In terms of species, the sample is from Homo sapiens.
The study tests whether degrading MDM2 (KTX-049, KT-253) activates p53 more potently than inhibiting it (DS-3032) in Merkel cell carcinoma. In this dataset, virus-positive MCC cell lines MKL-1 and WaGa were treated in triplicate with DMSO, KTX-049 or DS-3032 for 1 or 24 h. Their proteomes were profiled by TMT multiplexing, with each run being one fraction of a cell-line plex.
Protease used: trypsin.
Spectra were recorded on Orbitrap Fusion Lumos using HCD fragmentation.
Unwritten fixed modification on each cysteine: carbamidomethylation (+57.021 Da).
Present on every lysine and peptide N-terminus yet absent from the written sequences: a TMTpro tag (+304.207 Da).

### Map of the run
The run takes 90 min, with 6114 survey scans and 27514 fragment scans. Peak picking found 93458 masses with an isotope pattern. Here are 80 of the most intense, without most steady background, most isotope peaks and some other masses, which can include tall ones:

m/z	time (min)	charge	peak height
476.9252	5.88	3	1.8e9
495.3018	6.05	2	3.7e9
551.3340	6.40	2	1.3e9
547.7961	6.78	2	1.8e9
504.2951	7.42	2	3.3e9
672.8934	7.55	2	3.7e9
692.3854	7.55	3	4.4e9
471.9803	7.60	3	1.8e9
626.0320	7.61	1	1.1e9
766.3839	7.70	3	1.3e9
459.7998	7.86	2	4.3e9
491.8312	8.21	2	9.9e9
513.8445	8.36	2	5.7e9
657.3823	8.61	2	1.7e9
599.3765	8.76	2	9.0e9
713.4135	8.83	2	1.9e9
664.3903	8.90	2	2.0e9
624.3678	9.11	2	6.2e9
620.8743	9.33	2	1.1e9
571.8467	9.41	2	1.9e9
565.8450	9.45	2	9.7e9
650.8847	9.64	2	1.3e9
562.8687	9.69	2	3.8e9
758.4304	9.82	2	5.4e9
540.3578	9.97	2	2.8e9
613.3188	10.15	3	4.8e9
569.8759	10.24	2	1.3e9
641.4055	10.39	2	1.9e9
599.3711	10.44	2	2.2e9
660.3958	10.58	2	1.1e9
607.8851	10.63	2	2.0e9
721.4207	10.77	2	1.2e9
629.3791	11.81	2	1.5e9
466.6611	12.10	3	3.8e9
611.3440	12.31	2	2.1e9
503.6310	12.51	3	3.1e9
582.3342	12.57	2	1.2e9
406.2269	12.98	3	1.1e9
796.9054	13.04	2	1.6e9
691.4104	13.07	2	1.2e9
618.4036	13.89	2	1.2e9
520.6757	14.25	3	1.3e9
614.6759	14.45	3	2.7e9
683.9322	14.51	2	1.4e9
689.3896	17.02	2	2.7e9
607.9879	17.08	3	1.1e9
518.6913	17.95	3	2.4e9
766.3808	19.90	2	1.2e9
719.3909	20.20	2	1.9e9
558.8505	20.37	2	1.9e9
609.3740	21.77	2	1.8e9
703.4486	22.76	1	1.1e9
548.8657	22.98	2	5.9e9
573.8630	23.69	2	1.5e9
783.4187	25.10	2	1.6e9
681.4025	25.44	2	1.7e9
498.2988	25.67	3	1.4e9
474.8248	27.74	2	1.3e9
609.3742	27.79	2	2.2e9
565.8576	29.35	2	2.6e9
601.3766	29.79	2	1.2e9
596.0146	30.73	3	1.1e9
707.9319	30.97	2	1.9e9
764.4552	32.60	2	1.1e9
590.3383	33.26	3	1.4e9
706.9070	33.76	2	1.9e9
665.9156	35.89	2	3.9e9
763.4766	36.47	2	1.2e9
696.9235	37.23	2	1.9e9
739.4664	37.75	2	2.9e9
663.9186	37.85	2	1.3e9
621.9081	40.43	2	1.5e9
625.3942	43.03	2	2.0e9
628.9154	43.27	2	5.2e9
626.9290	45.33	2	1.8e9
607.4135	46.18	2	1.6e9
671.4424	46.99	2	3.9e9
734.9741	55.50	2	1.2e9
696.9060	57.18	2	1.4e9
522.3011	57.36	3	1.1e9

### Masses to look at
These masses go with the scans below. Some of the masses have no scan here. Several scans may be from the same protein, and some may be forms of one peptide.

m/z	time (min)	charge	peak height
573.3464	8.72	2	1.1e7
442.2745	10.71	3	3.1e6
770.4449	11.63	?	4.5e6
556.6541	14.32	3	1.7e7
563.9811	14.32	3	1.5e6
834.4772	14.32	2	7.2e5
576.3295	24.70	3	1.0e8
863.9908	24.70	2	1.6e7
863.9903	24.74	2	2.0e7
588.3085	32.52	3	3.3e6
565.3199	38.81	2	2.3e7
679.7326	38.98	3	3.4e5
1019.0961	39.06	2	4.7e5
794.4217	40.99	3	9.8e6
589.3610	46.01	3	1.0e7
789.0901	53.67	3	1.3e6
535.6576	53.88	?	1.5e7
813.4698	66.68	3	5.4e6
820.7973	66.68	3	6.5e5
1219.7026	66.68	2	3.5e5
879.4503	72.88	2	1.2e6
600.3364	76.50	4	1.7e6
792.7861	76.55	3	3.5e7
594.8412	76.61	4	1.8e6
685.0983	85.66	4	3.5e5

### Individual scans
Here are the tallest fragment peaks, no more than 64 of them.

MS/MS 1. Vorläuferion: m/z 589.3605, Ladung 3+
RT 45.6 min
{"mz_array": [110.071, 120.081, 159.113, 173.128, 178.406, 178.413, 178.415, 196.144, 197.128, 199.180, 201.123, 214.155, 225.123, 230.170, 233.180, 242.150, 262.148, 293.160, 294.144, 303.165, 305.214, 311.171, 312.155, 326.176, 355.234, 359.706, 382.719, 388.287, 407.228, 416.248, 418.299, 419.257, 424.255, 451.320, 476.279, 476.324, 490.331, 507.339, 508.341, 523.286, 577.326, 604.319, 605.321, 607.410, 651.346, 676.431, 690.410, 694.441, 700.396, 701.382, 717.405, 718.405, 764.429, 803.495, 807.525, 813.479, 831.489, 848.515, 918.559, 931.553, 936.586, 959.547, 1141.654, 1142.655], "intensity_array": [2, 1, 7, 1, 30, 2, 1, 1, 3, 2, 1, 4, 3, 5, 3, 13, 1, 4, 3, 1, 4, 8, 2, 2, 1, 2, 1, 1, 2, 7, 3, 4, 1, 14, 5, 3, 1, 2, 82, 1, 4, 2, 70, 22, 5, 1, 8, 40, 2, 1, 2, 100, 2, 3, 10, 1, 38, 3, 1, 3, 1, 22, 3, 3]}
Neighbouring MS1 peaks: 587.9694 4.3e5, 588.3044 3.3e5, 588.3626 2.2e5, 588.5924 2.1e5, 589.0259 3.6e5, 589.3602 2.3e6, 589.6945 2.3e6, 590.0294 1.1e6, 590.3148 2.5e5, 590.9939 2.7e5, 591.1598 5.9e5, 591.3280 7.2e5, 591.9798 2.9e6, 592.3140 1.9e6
Candidates:
1. NGEILQISVGK	0.99
From: Thioredoxin-related transmembrane protein 4 (TMX4, Q9H1E5)
Fragment assignments: 718.405 b(4) | 508.341 y(2) | 605.321 b(3) | 694.441 y(4) | 831.489 b(5) | 959.547 b(6) | 607.410 y(3) | 451.320 y(1) | 242.150 internal-LQ | 807.525 y(5) | 690.410 a(4) | 476.279 b(2) | 305.214 tag ion | 419.257 b(1) | 214.155 internal-LQ-CO | 577.326 a(3) | 931.553 a(6) | 1142.655 b(8)-H2O 13C | 803.495 a(5) | 1141.654 b(8)-H2O | 700.396 b(4)-H2O | 201.123 internal-IS | 173.128 internal-IS-CO | 918.559 y(6)-NH3 | 355.234 internal-ILQ | 813.479 b(5)-H2O | 701.382 b(4)-NH3 | 676.431 y(4)-H2O | 490.331 y(2)-H2O

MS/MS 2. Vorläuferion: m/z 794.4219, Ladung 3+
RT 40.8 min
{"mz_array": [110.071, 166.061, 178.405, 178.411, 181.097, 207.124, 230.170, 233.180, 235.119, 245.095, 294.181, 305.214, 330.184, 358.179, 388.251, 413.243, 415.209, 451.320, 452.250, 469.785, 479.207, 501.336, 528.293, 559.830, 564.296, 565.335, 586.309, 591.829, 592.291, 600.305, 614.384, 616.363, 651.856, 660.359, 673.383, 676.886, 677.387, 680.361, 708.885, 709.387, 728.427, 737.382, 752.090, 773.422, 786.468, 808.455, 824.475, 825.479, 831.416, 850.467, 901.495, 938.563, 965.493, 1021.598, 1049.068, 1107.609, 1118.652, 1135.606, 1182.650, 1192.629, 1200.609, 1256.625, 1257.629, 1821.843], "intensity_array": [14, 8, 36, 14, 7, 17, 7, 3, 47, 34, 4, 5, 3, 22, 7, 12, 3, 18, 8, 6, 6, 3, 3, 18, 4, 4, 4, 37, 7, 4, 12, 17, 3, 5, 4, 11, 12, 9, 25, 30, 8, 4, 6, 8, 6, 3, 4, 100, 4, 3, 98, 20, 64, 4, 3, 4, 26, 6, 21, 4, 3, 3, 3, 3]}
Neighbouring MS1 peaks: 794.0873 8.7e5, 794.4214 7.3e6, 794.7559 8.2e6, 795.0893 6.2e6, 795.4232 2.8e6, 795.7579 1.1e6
Candidates:
1. M(+15.99)LDGLDPHPM(+15.99)LPNYK	0.99
From: DNA topoisomerase 2-beta (TOP2B, Q02880)
Fragment assignments: 825.479 y(4) | 901.495 b(6)-CH4SO | 965.493 b(6) | 235.119 internal-PH | 591.829 y(7)++ | 245.095 internal-PM(+15.99) | 709.387 a(4) | 1118.652 y(7)-CH4SO | 708.885 y(9)++ | 358.179 internal-PM(+15.99)L | 1182.650 y(7) | 938.563 y(5) | 451.320 y(1) | 559.830 y(7)-CH4SO++ | 616.363 b(3)-CH4SO | 207.124 internal-PH-CO | 110.071 Imm-H | 413.243 y(4)++ | 677.387 y(9)-CH4SO++ 13C | 614.384 y(2) | 676.886 y(9)-CH4SO++ | 680.361 b(3) | 728.427 y(3) | 452.250 b(1) | 592.291 internal-PHPM(+15.99)L | 1135.606 b(8)-CH4SO | 469.785 y(5)++ | 786.468 b(5)-CH4SO | 479.207 internal-PHPM(+15.99) | 305.214 tag ion | 660.359 y(8)++ | 737.382 b(4) | 673.383 b(4)-CH4SO | 600.305 b(8)++ | 565.335 b(2) | 1021.598 y(6)-CH4SO | 501.336 b(2)-CH4SO | 808.455 y(4)-NH3 | 850.467 b(5)

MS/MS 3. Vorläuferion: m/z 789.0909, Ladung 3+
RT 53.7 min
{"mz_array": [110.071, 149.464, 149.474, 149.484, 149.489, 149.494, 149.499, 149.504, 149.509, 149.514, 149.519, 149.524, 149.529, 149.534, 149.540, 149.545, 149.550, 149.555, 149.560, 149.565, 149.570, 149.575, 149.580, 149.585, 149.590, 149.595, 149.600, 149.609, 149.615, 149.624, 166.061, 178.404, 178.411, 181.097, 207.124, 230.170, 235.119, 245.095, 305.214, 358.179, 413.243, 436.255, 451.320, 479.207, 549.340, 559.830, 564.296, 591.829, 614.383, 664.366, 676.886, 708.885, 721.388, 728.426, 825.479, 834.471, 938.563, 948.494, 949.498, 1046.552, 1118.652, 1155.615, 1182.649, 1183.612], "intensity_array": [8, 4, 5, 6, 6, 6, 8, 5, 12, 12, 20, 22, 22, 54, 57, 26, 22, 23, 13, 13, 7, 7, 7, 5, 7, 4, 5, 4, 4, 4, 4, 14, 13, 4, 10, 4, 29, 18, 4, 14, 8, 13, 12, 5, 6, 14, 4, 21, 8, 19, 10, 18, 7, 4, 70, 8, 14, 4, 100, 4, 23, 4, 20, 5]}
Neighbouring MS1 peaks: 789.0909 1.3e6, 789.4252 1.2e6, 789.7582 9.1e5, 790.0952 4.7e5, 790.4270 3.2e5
Against scan 2, the neutral mass is about 15.99 Da lighter. Shared peaks include scan 2's y(2), y(3), y(4), y(4)++, y(5), y(7), y(7)++ and y(9)++. Moved by the same mass: that scan's b(1) to 436.255, b(2) to 549.340, b(3) to 664.366, b(4) to 721.388, b(5) to 834.471.
Candidates:
1. MLDGLDPHPM(+15.99)LPNYK	0.99
From: DNA topoisomerase 2-beta (TOP2B, Q02880)
Fragment assignments: 949.498 b(6) | 825.479 y(4) | 1118.652 y(7)-CH4SO | 591.829 y(7)++ | 1182.649 y(7) | 664.366 b(3) | 708.885 y(9)++ | 358.179 internal-PM(+15.99)L | 559.830 y(7)-CH4SO++ | 938.563 y(5) | 436.255 b(1) | 451.320 y(1) | 676.886 y(9)-CH4SO++ | 413.243 y(4)++ | 110.071 Imm-H | 614.383 y(2) | 834.471 b(5) | 721.388 b(4) | 549.340 b(2) | 1183.612 b(8) | 479.207 internal-PHPM(+15.99) | 728.426 y(3) | 305.214 tag ion | 1046.552 b(7) | 1155.615 a(8)

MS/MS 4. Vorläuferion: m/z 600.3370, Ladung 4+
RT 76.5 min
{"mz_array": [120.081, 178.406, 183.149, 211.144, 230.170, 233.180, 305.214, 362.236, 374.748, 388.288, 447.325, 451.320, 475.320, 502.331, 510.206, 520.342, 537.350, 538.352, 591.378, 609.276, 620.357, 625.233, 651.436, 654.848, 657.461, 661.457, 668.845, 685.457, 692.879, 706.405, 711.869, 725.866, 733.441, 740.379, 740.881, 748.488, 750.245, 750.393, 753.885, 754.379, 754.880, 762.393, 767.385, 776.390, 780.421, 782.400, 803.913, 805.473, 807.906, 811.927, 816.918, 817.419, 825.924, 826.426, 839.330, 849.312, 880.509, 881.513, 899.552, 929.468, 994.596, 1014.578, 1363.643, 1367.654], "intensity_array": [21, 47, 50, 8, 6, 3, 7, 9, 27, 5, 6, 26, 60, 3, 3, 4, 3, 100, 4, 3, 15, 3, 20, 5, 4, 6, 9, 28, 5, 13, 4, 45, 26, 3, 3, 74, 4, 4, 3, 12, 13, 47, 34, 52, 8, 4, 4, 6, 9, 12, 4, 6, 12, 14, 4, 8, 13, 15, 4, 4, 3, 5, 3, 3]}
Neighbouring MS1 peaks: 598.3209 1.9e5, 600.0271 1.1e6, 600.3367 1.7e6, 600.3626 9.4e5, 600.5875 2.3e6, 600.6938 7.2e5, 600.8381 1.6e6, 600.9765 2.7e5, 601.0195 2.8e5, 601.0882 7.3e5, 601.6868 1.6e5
Candidates: unidentified

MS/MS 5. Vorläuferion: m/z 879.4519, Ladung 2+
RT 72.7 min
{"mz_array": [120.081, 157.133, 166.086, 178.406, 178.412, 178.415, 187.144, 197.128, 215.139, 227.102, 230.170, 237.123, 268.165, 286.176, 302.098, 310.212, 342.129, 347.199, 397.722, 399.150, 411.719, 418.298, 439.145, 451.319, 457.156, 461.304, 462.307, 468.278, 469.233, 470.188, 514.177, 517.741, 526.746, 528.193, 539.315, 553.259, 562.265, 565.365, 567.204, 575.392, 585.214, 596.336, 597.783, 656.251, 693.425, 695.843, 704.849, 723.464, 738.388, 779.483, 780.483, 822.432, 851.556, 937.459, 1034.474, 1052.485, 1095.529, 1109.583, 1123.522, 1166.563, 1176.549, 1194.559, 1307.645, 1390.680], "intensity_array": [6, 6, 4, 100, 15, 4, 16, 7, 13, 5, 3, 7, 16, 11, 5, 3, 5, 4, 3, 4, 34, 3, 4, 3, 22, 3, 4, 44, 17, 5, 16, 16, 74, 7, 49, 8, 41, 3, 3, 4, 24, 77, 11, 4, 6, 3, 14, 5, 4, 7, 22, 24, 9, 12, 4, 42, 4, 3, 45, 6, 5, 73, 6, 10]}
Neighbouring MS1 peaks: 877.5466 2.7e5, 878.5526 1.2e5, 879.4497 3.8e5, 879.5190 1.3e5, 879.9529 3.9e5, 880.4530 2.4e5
Candidates:
1. YAGPEDDAAITLAF	0.99
From: DNA topoisomerase 2-beta (TOP2B, Q02880)
Fragment assignments: 596.336 b(3) | 1194.559 b(9) | 539.315 b(2) | 1123.522 b(8) | 468.278 b(1) | 1052.485 b(7) | 822.432 b(5) | 457.156 internal-PEDD | 187.144 internal-IT-CO | 268.165 internal-AIT-H2O | 215.139 internal-IT | 937.459 b(6) | 286.176 internal-AIT | 1390.680 b(11)-H2O | 237.123 y(2) | 197.128 internal-IT-H2O | 528.193 internal-PEDDA | 120.081 Imm-F | 1307.645 b(10) | 1166.563 a(9) | 302.098 internal-DDA | 227.102 internal-PE | 1176.549 b(9)-H2O | 342.129 internal-PED | 399.150 internal-GPED | 1095.529 a(8) | 166.086 y(1) | 1034.474 b(7)-H2O

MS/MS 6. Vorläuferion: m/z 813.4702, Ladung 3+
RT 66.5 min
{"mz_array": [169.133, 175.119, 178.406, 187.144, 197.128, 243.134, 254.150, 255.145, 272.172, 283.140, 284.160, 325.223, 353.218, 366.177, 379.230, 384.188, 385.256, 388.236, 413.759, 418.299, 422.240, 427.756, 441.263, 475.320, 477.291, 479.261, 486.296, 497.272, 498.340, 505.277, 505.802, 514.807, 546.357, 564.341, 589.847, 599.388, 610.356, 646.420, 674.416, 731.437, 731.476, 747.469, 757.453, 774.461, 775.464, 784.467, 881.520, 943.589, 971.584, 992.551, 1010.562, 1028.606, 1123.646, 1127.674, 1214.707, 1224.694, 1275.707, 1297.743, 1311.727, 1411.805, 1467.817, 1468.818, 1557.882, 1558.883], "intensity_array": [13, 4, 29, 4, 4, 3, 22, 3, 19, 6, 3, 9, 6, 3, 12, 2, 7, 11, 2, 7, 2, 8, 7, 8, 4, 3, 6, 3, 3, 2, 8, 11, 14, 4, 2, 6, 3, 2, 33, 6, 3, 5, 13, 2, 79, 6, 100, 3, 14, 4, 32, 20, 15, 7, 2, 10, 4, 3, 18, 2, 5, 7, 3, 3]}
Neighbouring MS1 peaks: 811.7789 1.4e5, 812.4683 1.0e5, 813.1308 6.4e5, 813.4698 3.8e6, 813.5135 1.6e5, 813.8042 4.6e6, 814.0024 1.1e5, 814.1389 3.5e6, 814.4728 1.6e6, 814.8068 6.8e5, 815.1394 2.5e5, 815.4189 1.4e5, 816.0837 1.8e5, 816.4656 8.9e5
Candidates:
1. LGAQTPVGVSTLEPGQTLLPR	0.99
From: FERM, ARHGEF and pleckstrin domain-containing protein 2 (FARP2, O94887)
Fragment assignments: 881.520 y(8) | 775.464 b(5) | 674.416 b(4) | 1010.562 y(9) | 254.150 internal-PVG | 1028.606 b(8) | 272.172 y(2) | 1311.727 y(12) | 1123.646 y(10) | 546.357 b(3) | 971.584 b(7) | 757.453 b(5)-H2O | 169.133 internal-PV-CO | 1224.694 y(11) | 475.320 b(2) | 1127.674 b(9) | 385.256 y(3) | 418.299 b(1) | 1468.818 y(14) 13C | 441.263 y(8)++ | 784.467 y(7) | 283.140 internal-PGQ | 353.218 internal-PVGV | 599.388 y(5) | 1467.817 y(14) | 747.469 a(5) | 197.128 internal-PV | 992.551 y(9)-H2O | 175.119 y(1) | 1558.883 b(13) 13C | 610.356 internal-PGQTLL | 498.340 y(4) | 1557.882 b(13) | 255.145 y(2)-NH3 | 943.589 a(7) | 243.134 internal-LE | 1297.743 b(11)-H2O | 497.272 y(9)-NH3++ | 1214.707 b(10) | 646.420 a(4) | 1411.805 b(12)-NH3 | 384.188 internal-PGQT

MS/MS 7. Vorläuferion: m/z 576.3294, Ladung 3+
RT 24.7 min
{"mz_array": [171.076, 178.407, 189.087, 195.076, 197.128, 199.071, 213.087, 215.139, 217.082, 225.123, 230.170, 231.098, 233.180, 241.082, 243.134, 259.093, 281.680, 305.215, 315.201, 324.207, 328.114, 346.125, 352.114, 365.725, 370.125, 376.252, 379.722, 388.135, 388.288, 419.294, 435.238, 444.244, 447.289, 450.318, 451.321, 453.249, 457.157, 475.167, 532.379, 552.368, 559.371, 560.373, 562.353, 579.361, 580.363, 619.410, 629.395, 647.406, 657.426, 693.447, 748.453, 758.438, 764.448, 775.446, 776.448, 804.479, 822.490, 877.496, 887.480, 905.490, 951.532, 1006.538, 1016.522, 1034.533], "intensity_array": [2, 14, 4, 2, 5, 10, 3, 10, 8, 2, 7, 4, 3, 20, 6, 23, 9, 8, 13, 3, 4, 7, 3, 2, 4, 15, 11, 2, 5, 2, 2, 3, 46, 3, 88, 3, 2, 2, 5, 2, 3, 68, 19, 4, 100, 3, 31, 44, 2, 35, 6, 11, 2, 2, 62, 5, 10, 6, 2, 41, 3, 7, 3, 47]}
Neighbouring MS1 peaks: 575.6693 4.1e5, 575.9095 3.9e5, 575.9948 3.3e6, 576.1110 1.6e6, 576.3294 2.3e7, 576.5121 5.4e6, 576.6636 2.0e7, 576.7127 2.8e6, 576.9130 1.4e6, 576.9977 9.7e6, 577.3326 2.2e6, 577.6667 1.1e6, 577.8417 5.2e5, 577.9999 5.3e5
Candidates:
1. AALSEEELEK	0.99
From: Eukaryotic translation initiation factor 4 gamma 1 (EIF4G1, Q04637)
Fragment assignments: 580.363 y(2) | 451.321 y(1) | 560.373 b(3) | 776.448 b(5) | 1034.533 b(7) | 447.289 b(2) | 647.406 b(4) | 905.490 b(6) | 693.447 y(3) | 629.395 b(4)-H2O | 259.093 internal-EE | 241.082 internal-EE-H2O | 562.353 y(2)-H2O | 376.252 b(1) | 758.438 b(5)-H2O | 199.071 internal-SE-H2O | 822.490 y(4) | 215.139 internal-EL-CO | 281.680 y(2)-H2O++ | 217.082 internal-SE | 305.215 tag ion | 1006.538 a(7) | 346.125 internal-SEE | 877.496 a(6) | 748.453 a(5) | 243.134 internal-EL | 532.379 a(3) | 804.479 y(4)-H2O | 328.114 internal-SEE-H2O | 231.098 internal-EE-CO | 189.087 internal-SE-CO | 370.125 internal-EEE-H2O | 1016.522 b(7)-H2O | 619.410 a(4) | 951.532 y(5) | 887.480 b(6)-H2O | 475.167 internal-SEEE | 388.135 internal-EEE | 419.294 a(2) | 225.123 internal-EL-H2O

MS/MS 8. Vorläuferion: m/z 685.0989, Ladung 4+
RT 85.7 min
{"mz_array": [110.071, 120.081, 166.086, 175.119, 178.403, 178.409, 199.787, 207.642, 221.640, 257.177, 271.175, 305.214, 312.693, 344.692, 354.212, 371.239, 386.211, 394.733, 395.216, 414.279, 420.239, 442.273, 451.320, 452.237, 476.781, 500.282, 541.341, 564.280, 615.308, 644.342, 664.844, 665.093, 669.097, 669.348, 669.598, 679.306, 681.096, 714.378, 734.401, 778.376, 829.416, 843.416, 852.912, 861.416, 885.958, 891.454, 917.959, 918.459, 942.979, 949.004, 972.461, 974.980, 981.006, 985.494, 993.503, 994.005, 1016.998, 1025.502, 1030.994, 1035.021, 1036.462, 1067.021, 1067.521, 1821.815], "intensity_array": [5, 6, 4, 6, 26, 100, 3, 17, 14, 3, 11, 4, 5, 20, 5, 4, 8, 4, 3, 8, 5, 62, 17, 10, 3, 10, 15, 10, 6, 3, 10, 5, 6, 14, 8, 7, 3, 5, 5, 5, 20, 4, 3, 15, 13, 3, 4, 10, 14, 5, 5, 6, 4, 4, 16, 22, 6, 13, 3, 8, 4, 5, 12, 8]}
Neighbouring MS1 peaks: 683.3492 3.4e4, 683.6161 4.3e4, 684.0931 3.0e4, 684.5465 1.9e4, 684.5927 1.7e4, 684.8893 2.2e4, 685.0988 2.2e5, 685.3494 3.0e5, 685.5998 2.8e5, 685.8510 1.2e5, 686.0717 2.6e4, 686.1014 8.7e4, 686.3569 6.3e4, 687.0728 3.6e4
Candidates: no confident match

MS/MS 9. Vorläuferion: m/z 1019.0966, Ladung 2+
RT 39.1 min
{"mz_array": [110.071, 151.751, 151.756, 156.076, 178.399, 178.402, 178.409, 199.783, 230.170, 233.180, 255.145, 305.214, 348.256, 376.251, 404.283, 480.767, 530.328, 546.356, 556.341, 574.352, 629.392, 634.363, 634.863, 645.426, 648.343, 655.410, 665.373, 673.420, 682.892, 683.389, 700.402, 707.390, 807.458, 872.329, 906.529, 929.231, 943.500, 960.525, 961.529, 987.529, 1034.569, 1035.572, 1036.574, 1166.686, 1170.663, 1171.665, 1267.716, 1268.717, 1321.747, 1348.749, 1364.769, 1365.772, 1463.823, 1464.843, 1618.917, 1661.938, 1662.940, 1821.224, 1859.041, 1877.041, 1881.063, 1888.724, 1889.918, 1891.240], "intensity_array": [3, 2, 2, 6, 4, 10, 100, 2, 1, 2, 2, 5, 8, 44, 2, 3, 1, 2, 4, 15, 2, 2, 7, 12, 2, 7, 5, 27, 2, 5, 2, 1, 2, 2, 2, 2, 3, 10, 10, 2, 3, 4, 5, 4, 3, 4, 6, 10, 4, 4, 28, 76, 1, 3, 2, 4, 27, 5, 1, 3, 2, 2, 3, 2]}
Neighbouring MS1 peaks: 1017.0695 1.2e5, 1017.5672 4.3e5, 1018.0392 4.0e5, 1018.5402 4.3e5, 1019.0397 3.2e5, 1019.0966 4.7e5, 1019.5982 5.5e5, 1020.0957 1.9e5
Candidates:
1. APTVPPPLPPTPPQPAR	0.90
From: SH3 domain-binding protein 1 (SH3BP1, Q9Y3L3)
Fragment assignments: 376.251 b(1) | 1364.769 y(13) | 673.420 b(4) | 574.352 b(3) | 645.426 a(4) | 961.529 y(9) 13C | 960.525 y(9) | 348.256 a(1) | 655.410 b(4)-H2O | 1267.716 y(12) | 665.373 y(6) | 305.214 tag ion | 1661.938 y(16) | 556.341 b(3)-H2O | 480.767 y(9)++ | 943.500 y(9)-NH3 | 1170.663 y(11) | 648.343 y(6)-NH3 | 634.363 y(12)++ | 682.892 y(13)++ | 546.356 a(3)

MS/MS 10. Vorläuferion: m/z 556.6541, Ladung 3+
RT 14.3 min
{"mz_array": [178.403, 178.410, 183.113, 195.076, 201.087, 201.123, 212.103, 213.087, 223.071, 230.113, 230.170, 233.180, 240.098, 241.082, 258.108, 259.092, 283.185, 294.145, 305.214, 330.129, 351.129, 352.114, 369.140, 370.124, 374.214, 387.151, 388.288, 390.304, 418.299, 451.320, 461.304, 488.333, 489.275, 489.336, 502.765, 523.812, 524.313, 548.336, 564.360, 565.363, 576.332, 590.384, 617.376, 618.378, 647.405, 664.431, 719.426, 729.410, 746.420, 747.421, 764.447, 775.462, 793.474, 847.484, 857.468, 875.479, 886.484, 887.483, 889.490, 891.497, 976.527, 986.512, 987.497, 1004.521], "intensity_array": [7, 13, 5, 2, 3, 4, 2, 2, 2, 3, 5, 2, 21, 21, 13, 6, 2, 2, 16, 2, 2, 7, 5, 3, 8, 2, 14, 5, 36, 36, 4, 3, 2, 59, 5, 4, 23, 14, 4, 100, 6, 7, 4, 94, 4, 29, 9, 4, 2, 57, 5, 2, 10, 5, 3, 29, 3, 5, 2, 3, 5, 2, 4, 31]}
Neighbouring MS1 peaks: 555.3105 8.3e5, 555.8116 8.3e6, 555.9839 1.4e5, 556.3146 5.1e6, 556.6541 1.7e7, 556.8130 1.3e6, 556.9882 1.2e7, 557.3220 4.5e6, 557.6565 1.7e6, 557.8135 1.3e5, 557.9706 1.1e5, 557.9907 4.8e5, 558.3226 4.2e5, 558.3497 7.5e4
Candidates:
1. LAEEQEVNK	0.99
From: SH3 domain-binding protein 1 (SH3BP1, Q9Y3L3) (or a close relative)
Fragment assignments: 565.363 y(2) | 618.378 b(3) | 489.336 b(2) | 747.421 b(4) | 418.299 b(1) | 451.320 y(1) | 1004.521 b(6) | 664.431 y(3) | 875.479 b(5) | 240.098 internal-EQ-H2O | 241.082 internal-EE-H2O | 305.214 tag ion | 548.336 y(2)-NH3 | 258.108 internal-EQ | 793.474 y(4) | 719.426 a(4) | 590.384 a(3) | 259.092 internal-EE | 390.304 a(1) | 976.527 a(6) | 369.140 internal-EEQ-H2O | 847.484 a(5) | 987.497 b(6)-NH3 | 647.405 y(3)-NH3 | 729.410 b(4)-H2O | 857.468 b(5)-H2O | 201.087 internal-AE | 230.113 internal-EQ-CO | 775.462 y(4)-H2O | 330.129 internal-AEE | 283.185 y(2)++ | 986.512 b(6)-H2O | 387.151 internal-EEQ

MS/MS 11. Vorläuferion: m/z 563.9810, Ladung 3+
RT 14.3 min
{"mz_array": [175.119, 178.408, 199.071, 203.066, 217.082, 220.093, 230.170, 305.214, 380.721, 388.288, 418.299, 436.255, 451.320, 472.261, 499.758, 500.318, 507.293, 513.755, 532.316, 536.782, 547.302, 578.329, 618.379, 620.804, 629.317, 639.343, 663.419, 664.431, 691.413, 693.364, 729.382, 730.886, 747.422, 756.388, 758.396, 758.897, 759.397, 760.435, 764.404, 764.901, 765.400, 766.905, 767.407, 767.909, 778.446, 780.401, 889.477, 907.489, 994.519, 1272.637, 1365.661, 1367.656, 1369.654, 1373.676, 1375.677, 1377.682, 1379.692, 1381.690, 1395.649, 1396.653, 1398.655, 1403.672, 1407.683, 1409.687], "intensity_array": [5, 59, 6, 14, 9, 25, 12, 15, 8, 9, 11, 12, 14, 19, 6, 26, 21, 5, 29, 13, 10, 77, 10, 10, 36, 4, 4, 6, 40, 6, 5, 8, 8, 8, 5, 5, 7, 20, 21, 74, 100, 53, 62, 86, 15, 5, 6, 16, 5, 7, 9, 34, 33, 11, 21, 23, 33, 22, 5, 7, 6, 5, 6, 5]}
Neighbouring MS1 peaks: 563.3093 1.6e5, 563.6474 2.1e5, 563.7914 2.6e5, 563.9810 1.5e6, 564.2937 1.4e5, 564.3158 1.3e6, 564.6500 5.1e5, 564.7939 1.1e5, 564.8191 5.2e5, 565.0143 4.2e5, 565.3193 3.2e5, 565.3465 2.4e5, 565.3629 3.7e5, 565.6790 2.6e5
Candidates:
1. LAEEQEVNK with a sodium ion in place of a proton (+21.982 Da); the site is not settled	0.40
From: SH3 domain-binding protein 1 (SH3BP1, Q9Y3L3) (or a close relative), if the peptide is right
Fragment assignments: 472.261 y(5)++ | 305.214 tag ion | 451.320 y(1) | 536.782 y(6)++ | 418.299 b(1) | 618.379 b(3) | 747.422 b(4) | 1272.637 y(8) | 664.431 y(3)

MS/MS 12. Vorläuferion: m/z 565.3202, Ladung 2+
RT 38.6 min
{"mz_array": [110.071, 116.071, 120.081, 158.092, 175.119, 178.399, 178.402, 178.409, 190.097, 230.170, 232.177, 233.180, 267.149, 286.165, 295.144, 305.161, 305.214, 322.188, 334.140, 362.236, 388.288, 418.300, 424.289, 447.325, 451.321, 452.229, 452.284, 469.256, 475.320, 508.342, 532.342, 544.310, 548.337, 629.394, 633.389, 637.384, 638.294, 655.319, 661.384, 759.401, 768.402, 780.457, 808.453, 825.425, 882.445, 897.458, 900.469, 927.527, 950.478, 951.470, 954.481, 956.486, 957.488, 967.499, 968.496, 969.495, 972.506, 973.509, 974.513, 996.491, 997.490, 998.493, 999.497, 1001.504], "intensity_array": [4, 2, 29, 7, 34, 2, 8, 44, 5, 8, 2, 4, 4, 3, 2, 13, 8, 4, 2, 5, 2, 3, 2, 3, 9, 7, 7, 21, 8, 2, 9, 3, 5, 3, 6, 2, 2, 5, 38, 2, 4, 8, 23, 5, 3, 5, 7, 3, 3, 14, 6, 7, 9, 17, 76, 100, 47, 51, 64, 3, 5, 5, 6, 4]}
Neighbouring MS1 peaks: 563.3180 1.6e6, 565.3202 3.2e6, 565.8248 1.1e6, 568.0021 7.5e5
Candidates:
1. GIGEFFR	0.99
From: PCNA-associated factor (PCLAF, Q15004)
Fragment assignments: 661.384 b(4) | 175.119 y(1) | 120.081 Imm-F | 808.453 b(5) | 469.256 y(3) | 305.161 y(2)-NH3 | 532.342 b(3) | 475.320 b(2) | 780.457 a(5) | 305.214 tag ion | 158.092 y(1)-NH3 | 452.229 y(3)-NH3 | 633.389 a(4) | 655.319 y(5) | 362.236 b(1) | 322.188 y(2) | 768.402 y(6) | 447.325 a(2) | 334.140 internal-GEF | 638.294 y(5)-NH3

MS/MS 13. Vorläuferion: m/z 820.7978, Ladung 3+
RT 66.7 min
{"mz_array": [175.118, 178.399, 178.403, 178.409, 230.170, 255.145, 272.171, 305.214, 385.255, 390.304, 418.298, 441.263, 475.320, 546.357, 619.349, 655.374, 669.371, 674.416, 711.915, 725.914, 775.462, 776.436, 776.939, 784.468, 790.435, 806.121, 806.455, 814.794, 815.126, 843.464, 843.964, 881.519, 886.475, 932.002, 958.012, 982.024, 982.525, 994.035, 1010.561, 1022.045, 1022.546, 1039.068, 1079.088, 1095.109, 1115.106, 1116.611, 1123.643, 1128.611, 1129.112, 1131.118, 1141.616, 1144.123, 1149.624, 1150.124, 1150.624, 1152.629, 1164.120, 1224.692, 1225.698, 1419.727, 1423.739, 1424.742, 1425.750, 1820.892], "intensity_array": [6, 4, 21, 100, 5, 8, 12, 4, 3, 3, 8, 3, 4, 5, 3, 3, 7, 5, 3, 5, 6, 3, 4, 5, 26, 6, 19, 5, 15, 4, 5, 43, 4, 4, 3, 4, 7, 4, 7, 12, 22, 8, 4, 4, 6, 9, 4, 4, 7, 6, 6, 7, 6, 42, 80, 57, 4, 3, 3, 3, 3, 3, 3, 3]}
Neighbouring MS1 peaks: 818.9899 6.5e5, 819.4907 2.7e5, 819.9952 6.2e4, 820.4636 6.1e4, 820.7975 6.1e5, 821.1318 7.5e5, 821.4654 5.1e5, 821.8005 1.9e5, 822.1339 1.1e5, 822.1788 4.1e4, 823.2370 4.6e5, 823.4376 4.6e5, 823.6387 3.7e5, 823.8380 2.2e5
Candidates: no confident match

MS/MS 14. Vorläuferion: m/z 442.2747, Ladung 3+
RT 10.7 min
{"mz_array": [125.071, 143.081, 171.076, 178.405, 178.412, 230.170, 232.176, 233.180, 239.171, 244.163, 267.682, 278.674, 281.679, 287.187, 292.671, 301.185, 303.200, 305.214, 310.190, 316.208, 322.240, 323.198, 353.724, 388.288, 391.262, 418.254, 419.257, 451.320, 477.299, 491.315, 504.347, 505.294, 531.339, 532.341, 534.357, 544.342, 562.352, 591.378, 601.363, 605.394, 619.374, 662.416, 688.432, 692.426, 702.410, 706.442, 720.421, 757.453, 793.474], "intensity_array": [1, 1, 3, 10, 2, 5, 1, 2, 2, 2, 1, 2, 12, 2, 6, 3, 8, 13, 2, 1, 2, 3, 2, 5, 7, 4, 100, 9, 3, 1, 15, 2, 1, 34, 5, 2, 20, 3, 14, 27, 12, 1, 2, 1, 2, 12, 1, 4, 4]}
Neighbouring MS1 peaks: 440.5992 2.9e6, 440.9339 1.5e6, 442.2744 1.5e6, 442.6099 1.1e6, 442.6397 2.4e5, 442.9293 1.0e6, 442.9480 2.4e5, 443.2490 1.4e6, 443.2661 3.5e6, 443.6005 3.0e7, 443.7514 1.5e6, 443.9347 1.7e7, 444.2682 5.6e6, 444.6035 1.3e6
Candidates:
1. NLSTAT(-18.01)K	0.90
From: Prefoldin subunit 3 (VBP1, P61758)
Fragment assignments: 419.257 b(1) | 532.341 b(2) | 605.394 y(3) | 504.347 a(2) | 601.363 b(3)-H2O | 305.214 tag ion | 706.442 y(4) | 619.374 b(3) | 451.320 y(1) | 303.200 y(3)++ | 391.262 a(1) | 534.357 y(2) | 793.474 y(5) | 591.378 a(3) | 688.432 y(4)-H2O | 353.724 y(4)++ | 702.410 b(4)-H2O | 720.421 b(4) | 267.682 y(2)++ | 692.426 a(4)

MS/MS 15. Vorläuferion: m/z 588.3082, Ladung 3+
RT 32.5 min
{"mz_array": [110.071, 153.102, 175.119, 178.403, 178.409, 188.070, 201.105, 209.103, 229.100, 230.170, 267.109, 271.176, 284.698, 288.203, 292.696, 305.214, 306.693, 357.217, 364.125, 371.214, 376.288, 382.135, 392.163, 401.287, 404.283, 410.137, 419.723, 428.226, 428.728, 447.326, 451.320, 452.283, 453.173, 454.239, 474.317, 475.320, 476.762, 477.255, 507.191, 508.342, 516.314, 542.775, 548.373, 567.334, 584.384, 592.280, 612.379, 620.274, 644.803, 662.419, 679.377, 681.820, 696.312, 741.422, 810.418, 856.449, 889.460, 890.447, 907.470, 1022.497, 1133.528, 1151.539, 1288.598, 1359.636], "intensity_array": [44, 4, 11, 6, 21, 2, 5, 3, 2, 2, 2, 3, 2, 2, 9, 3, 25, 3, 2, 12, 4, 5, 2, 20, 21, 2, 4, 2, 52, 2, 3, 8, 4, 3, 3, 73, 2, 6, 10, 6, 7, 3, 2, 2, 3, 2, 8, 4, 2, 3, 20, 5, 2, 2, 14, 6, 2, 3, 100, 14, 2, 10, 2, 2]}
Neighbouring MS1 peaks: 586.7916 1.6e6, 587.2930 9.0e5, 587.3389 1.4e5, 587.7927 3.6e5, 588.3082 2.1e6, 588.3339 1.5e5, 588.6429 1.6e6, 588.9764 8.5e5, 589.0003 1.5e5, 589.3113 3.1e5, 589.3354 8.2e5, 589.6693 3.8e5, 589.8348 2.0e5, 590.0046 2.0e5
Candidates:
1. VAHEDPMYDIIR	0.99
From: Retinitis pigmentosa 9 protein (RP9, Q8TA86)
Fragment assignments: 907.470 y(7) | 475.320 b(2) | 428.728 b(5)++ | 110.071 Imm-H | 306.693 b(3)++ | 404.283 b(1) | 401.287 y(3) | 679.377 y(5) | 810.418 y(6) | 1022.497 y(8) | 371.214 b(4)++ | 175.119 y(1) | 1151.539 y(9) | 507.191 internal-DPMY | 612.379 b(3) | 516.314 y(4) | 856.449 b(5) | 477.255 b(6)++ | 201.105 internal-PM-CO | 382.135 internal-HED | 681.820 b(9)++ | 419.723 b(5)-H2O++ | 376.288 a(1) | 453.173 internal-AHED | 620.274 internal-PMYDI | 584.384 a(3) | 209.103 internal-AH | 305.214 tag ion | 890.447 y(7)-NH3 | 454.239 y(7)++ | 271.176 y(2)-NH3 | 542.775 b(7)++ | 1359.636 y(11) | 364.125 internal-HED-H2O | 288.203 y(2) | 1133.528 y(9)-H2O | 410.137 internal-MYD | 447.326 a(2) | 889.460 y(7)-H2O | 741.422 b(4) | 229.100 internal-PM | 644.803 y(10)++ | 267.109 internal-HE | 392.163 internal-PMY | 1288.598 y(10)

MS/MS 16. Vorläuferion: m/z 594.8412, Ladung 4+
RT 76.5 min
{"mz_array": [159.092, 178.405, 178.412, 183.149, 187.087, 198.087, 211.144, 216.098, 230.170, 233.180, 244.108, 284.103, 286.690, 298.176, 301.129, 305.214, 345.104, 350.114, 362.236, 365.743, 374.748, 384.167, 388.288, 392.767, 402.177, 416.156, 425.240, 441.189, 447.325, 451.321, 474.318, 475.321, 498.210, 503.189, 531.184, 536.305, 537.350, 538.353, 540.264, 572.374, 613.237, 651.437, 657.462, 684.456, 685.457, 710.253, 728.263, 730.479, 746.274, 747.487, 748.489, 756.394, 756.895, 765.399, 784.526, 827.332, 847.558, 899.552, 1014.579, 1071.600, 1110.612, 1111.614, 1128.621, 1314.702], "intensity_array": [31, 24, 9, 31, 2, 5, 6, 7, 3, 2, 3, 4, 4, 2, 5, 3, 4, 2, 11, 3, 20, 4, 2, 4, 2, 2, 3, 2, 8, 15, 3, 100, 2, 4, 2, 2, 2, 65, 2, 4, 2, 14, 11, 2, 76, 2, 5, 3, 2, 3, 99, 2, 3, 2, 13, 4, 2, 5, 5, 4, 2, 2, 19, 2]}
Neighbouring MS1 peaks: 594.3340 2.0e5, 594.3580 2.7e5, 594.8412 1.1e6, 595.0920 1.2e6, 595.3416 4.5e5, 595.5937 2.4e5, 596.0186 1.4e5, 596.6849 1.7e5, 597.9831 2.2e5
Candidates:
1. GLPLVDDGGWNTVPISK	0.99
From: Eukaryotic translation initiation factor 4 gamma 1 (EIF4G1, Q04637)
Fragment assignments: 475.321 b(2) | 748.489 y(4) | 685.457 b(4) | 538.353 y(2) | 183.149 internal-LP-CO | 159.092 Imm-W | 374.748 y(4)++ | 1128.621 b(9) | 451.321 y(1) | 651.437 y(3) | 784.526 b(5) | 657.462 a(4) | 362.236 b(1) | 447.325 a(2) | 216.098 internal-NT | 211.144 internal-LP | 899.552 b(6) | 198.087 internal-NT-H2O | 301.129 internal-WN | 1014.579 b(7) | 384.167 internal-WNT-H2O | 572.374 b(3) | 1071.600 b(8) | 345.104 internal-DDGG | 425.240 internal-PLVD | 244.108 internal-GW | 730.479 y(4)-H2O | 365.743 y(4)-H2O++ | 305.214 tag ion | 847.558 y(5) | 1111.614 b(9)-H2O 13C | 1110.612 b(9)-H2O | 540.264 internal-PLVDD | 402.177 internal-WNT | 416.156 internal-DGGW | 298.176 internal-TVP | 1314.702 b(10)

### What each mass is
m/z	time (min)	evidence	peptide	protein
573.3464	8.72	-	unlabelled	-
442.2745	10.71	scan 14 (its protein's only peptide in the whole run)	NLSTAT(-18.01)K	VBP1 (rests on one peptide)
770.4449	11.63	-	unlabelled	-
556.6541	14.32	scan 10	LAEEQEVNK	SH3BP1 (or a close relative)
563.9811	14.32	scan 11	LAEEQEVNK + a sodium ion in place of a proton (+21.982 Da) (site open) (only a guess)	SH3BP1 (or a close relative), if the peptide is right
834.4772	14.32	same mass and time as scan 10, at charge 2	LAEEQEVNK	SH3BP1 (or a close relative)
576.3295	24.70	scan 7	AALSEEELEK	EIF4G1
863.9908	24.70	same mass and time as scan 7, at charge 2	AALSEEELEK	EIF4G1
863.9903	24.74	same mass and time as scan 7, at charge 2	AALSEEELEK	EIF4G1
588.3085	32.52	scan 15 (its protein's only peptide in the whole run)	VAHEDPMYDIIR	RP9 (rests on one peptide)
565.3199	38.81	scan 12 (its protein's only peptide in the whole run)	GIGEFFR	PCLAF (rests on one peptide)
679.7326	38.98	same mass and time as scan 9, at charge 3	APTVPPPLPPTPPQPAR	SH3BP1
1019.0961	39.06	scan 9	APTVPPPLPPTPPQPAR	SH3BP1
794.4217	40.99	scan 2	M(+15.99)LDGLDPHPM(+15.99)LPNYK	TOP2B
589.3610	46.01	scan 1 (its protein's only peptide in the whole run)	NGEILQISVGK	TMX4 (rests on one peptide)
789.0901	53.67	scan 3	MLDGLDPHPM(+15.99)LPNYK	TOP2B
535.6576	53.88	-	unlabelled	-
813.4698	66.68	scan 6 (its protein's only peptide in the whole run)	LGAQTPVGVSTLEPGQTLLPR	FARP2 (rests on one peptide)
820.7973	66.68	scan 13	unlabelled	-
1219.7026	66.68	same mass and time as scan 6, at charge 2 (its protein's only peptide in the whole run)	LGAQTPVGVSTLEPGQTLLPR	FARP2 (rests on one peptide)
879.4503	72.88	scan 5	YAGPEDDAAITLAF	TOP2B
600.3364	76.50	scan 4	unlabelled	-
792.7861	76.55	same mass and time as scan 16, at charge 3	GLPLVDDGGWNTVPISK	EIF4G1
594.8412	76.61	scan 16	GLPLVDDGGWNTVPISK	EIF4G1
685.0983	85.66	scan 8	unlabelled	-

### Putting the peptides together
- Scans 2, 3 and 5: 2 peptides of DNA topoisomerase 2-beta (TOP2B, Q02880). These scans cover residues 661-674 and 900-914 of its 1626 residues.
- Scans 7 and 16: 2 peptides of Eukaryotic translation initiation factor 4 gamma 1 (EIF4G1, Q04637). These scans cover residues 1043-1059 and 1235-1244 of its 1599 residues.
- Scans 9 and 10: 2 peptides of SH3 domain-binding protein 1 (SH3BP1, Q9Y3L3). These scans cover residues 409-417 and 616-632 of its 701 residues. 1 of the peptides could also come from a close relative. Scan 11 may belong here too.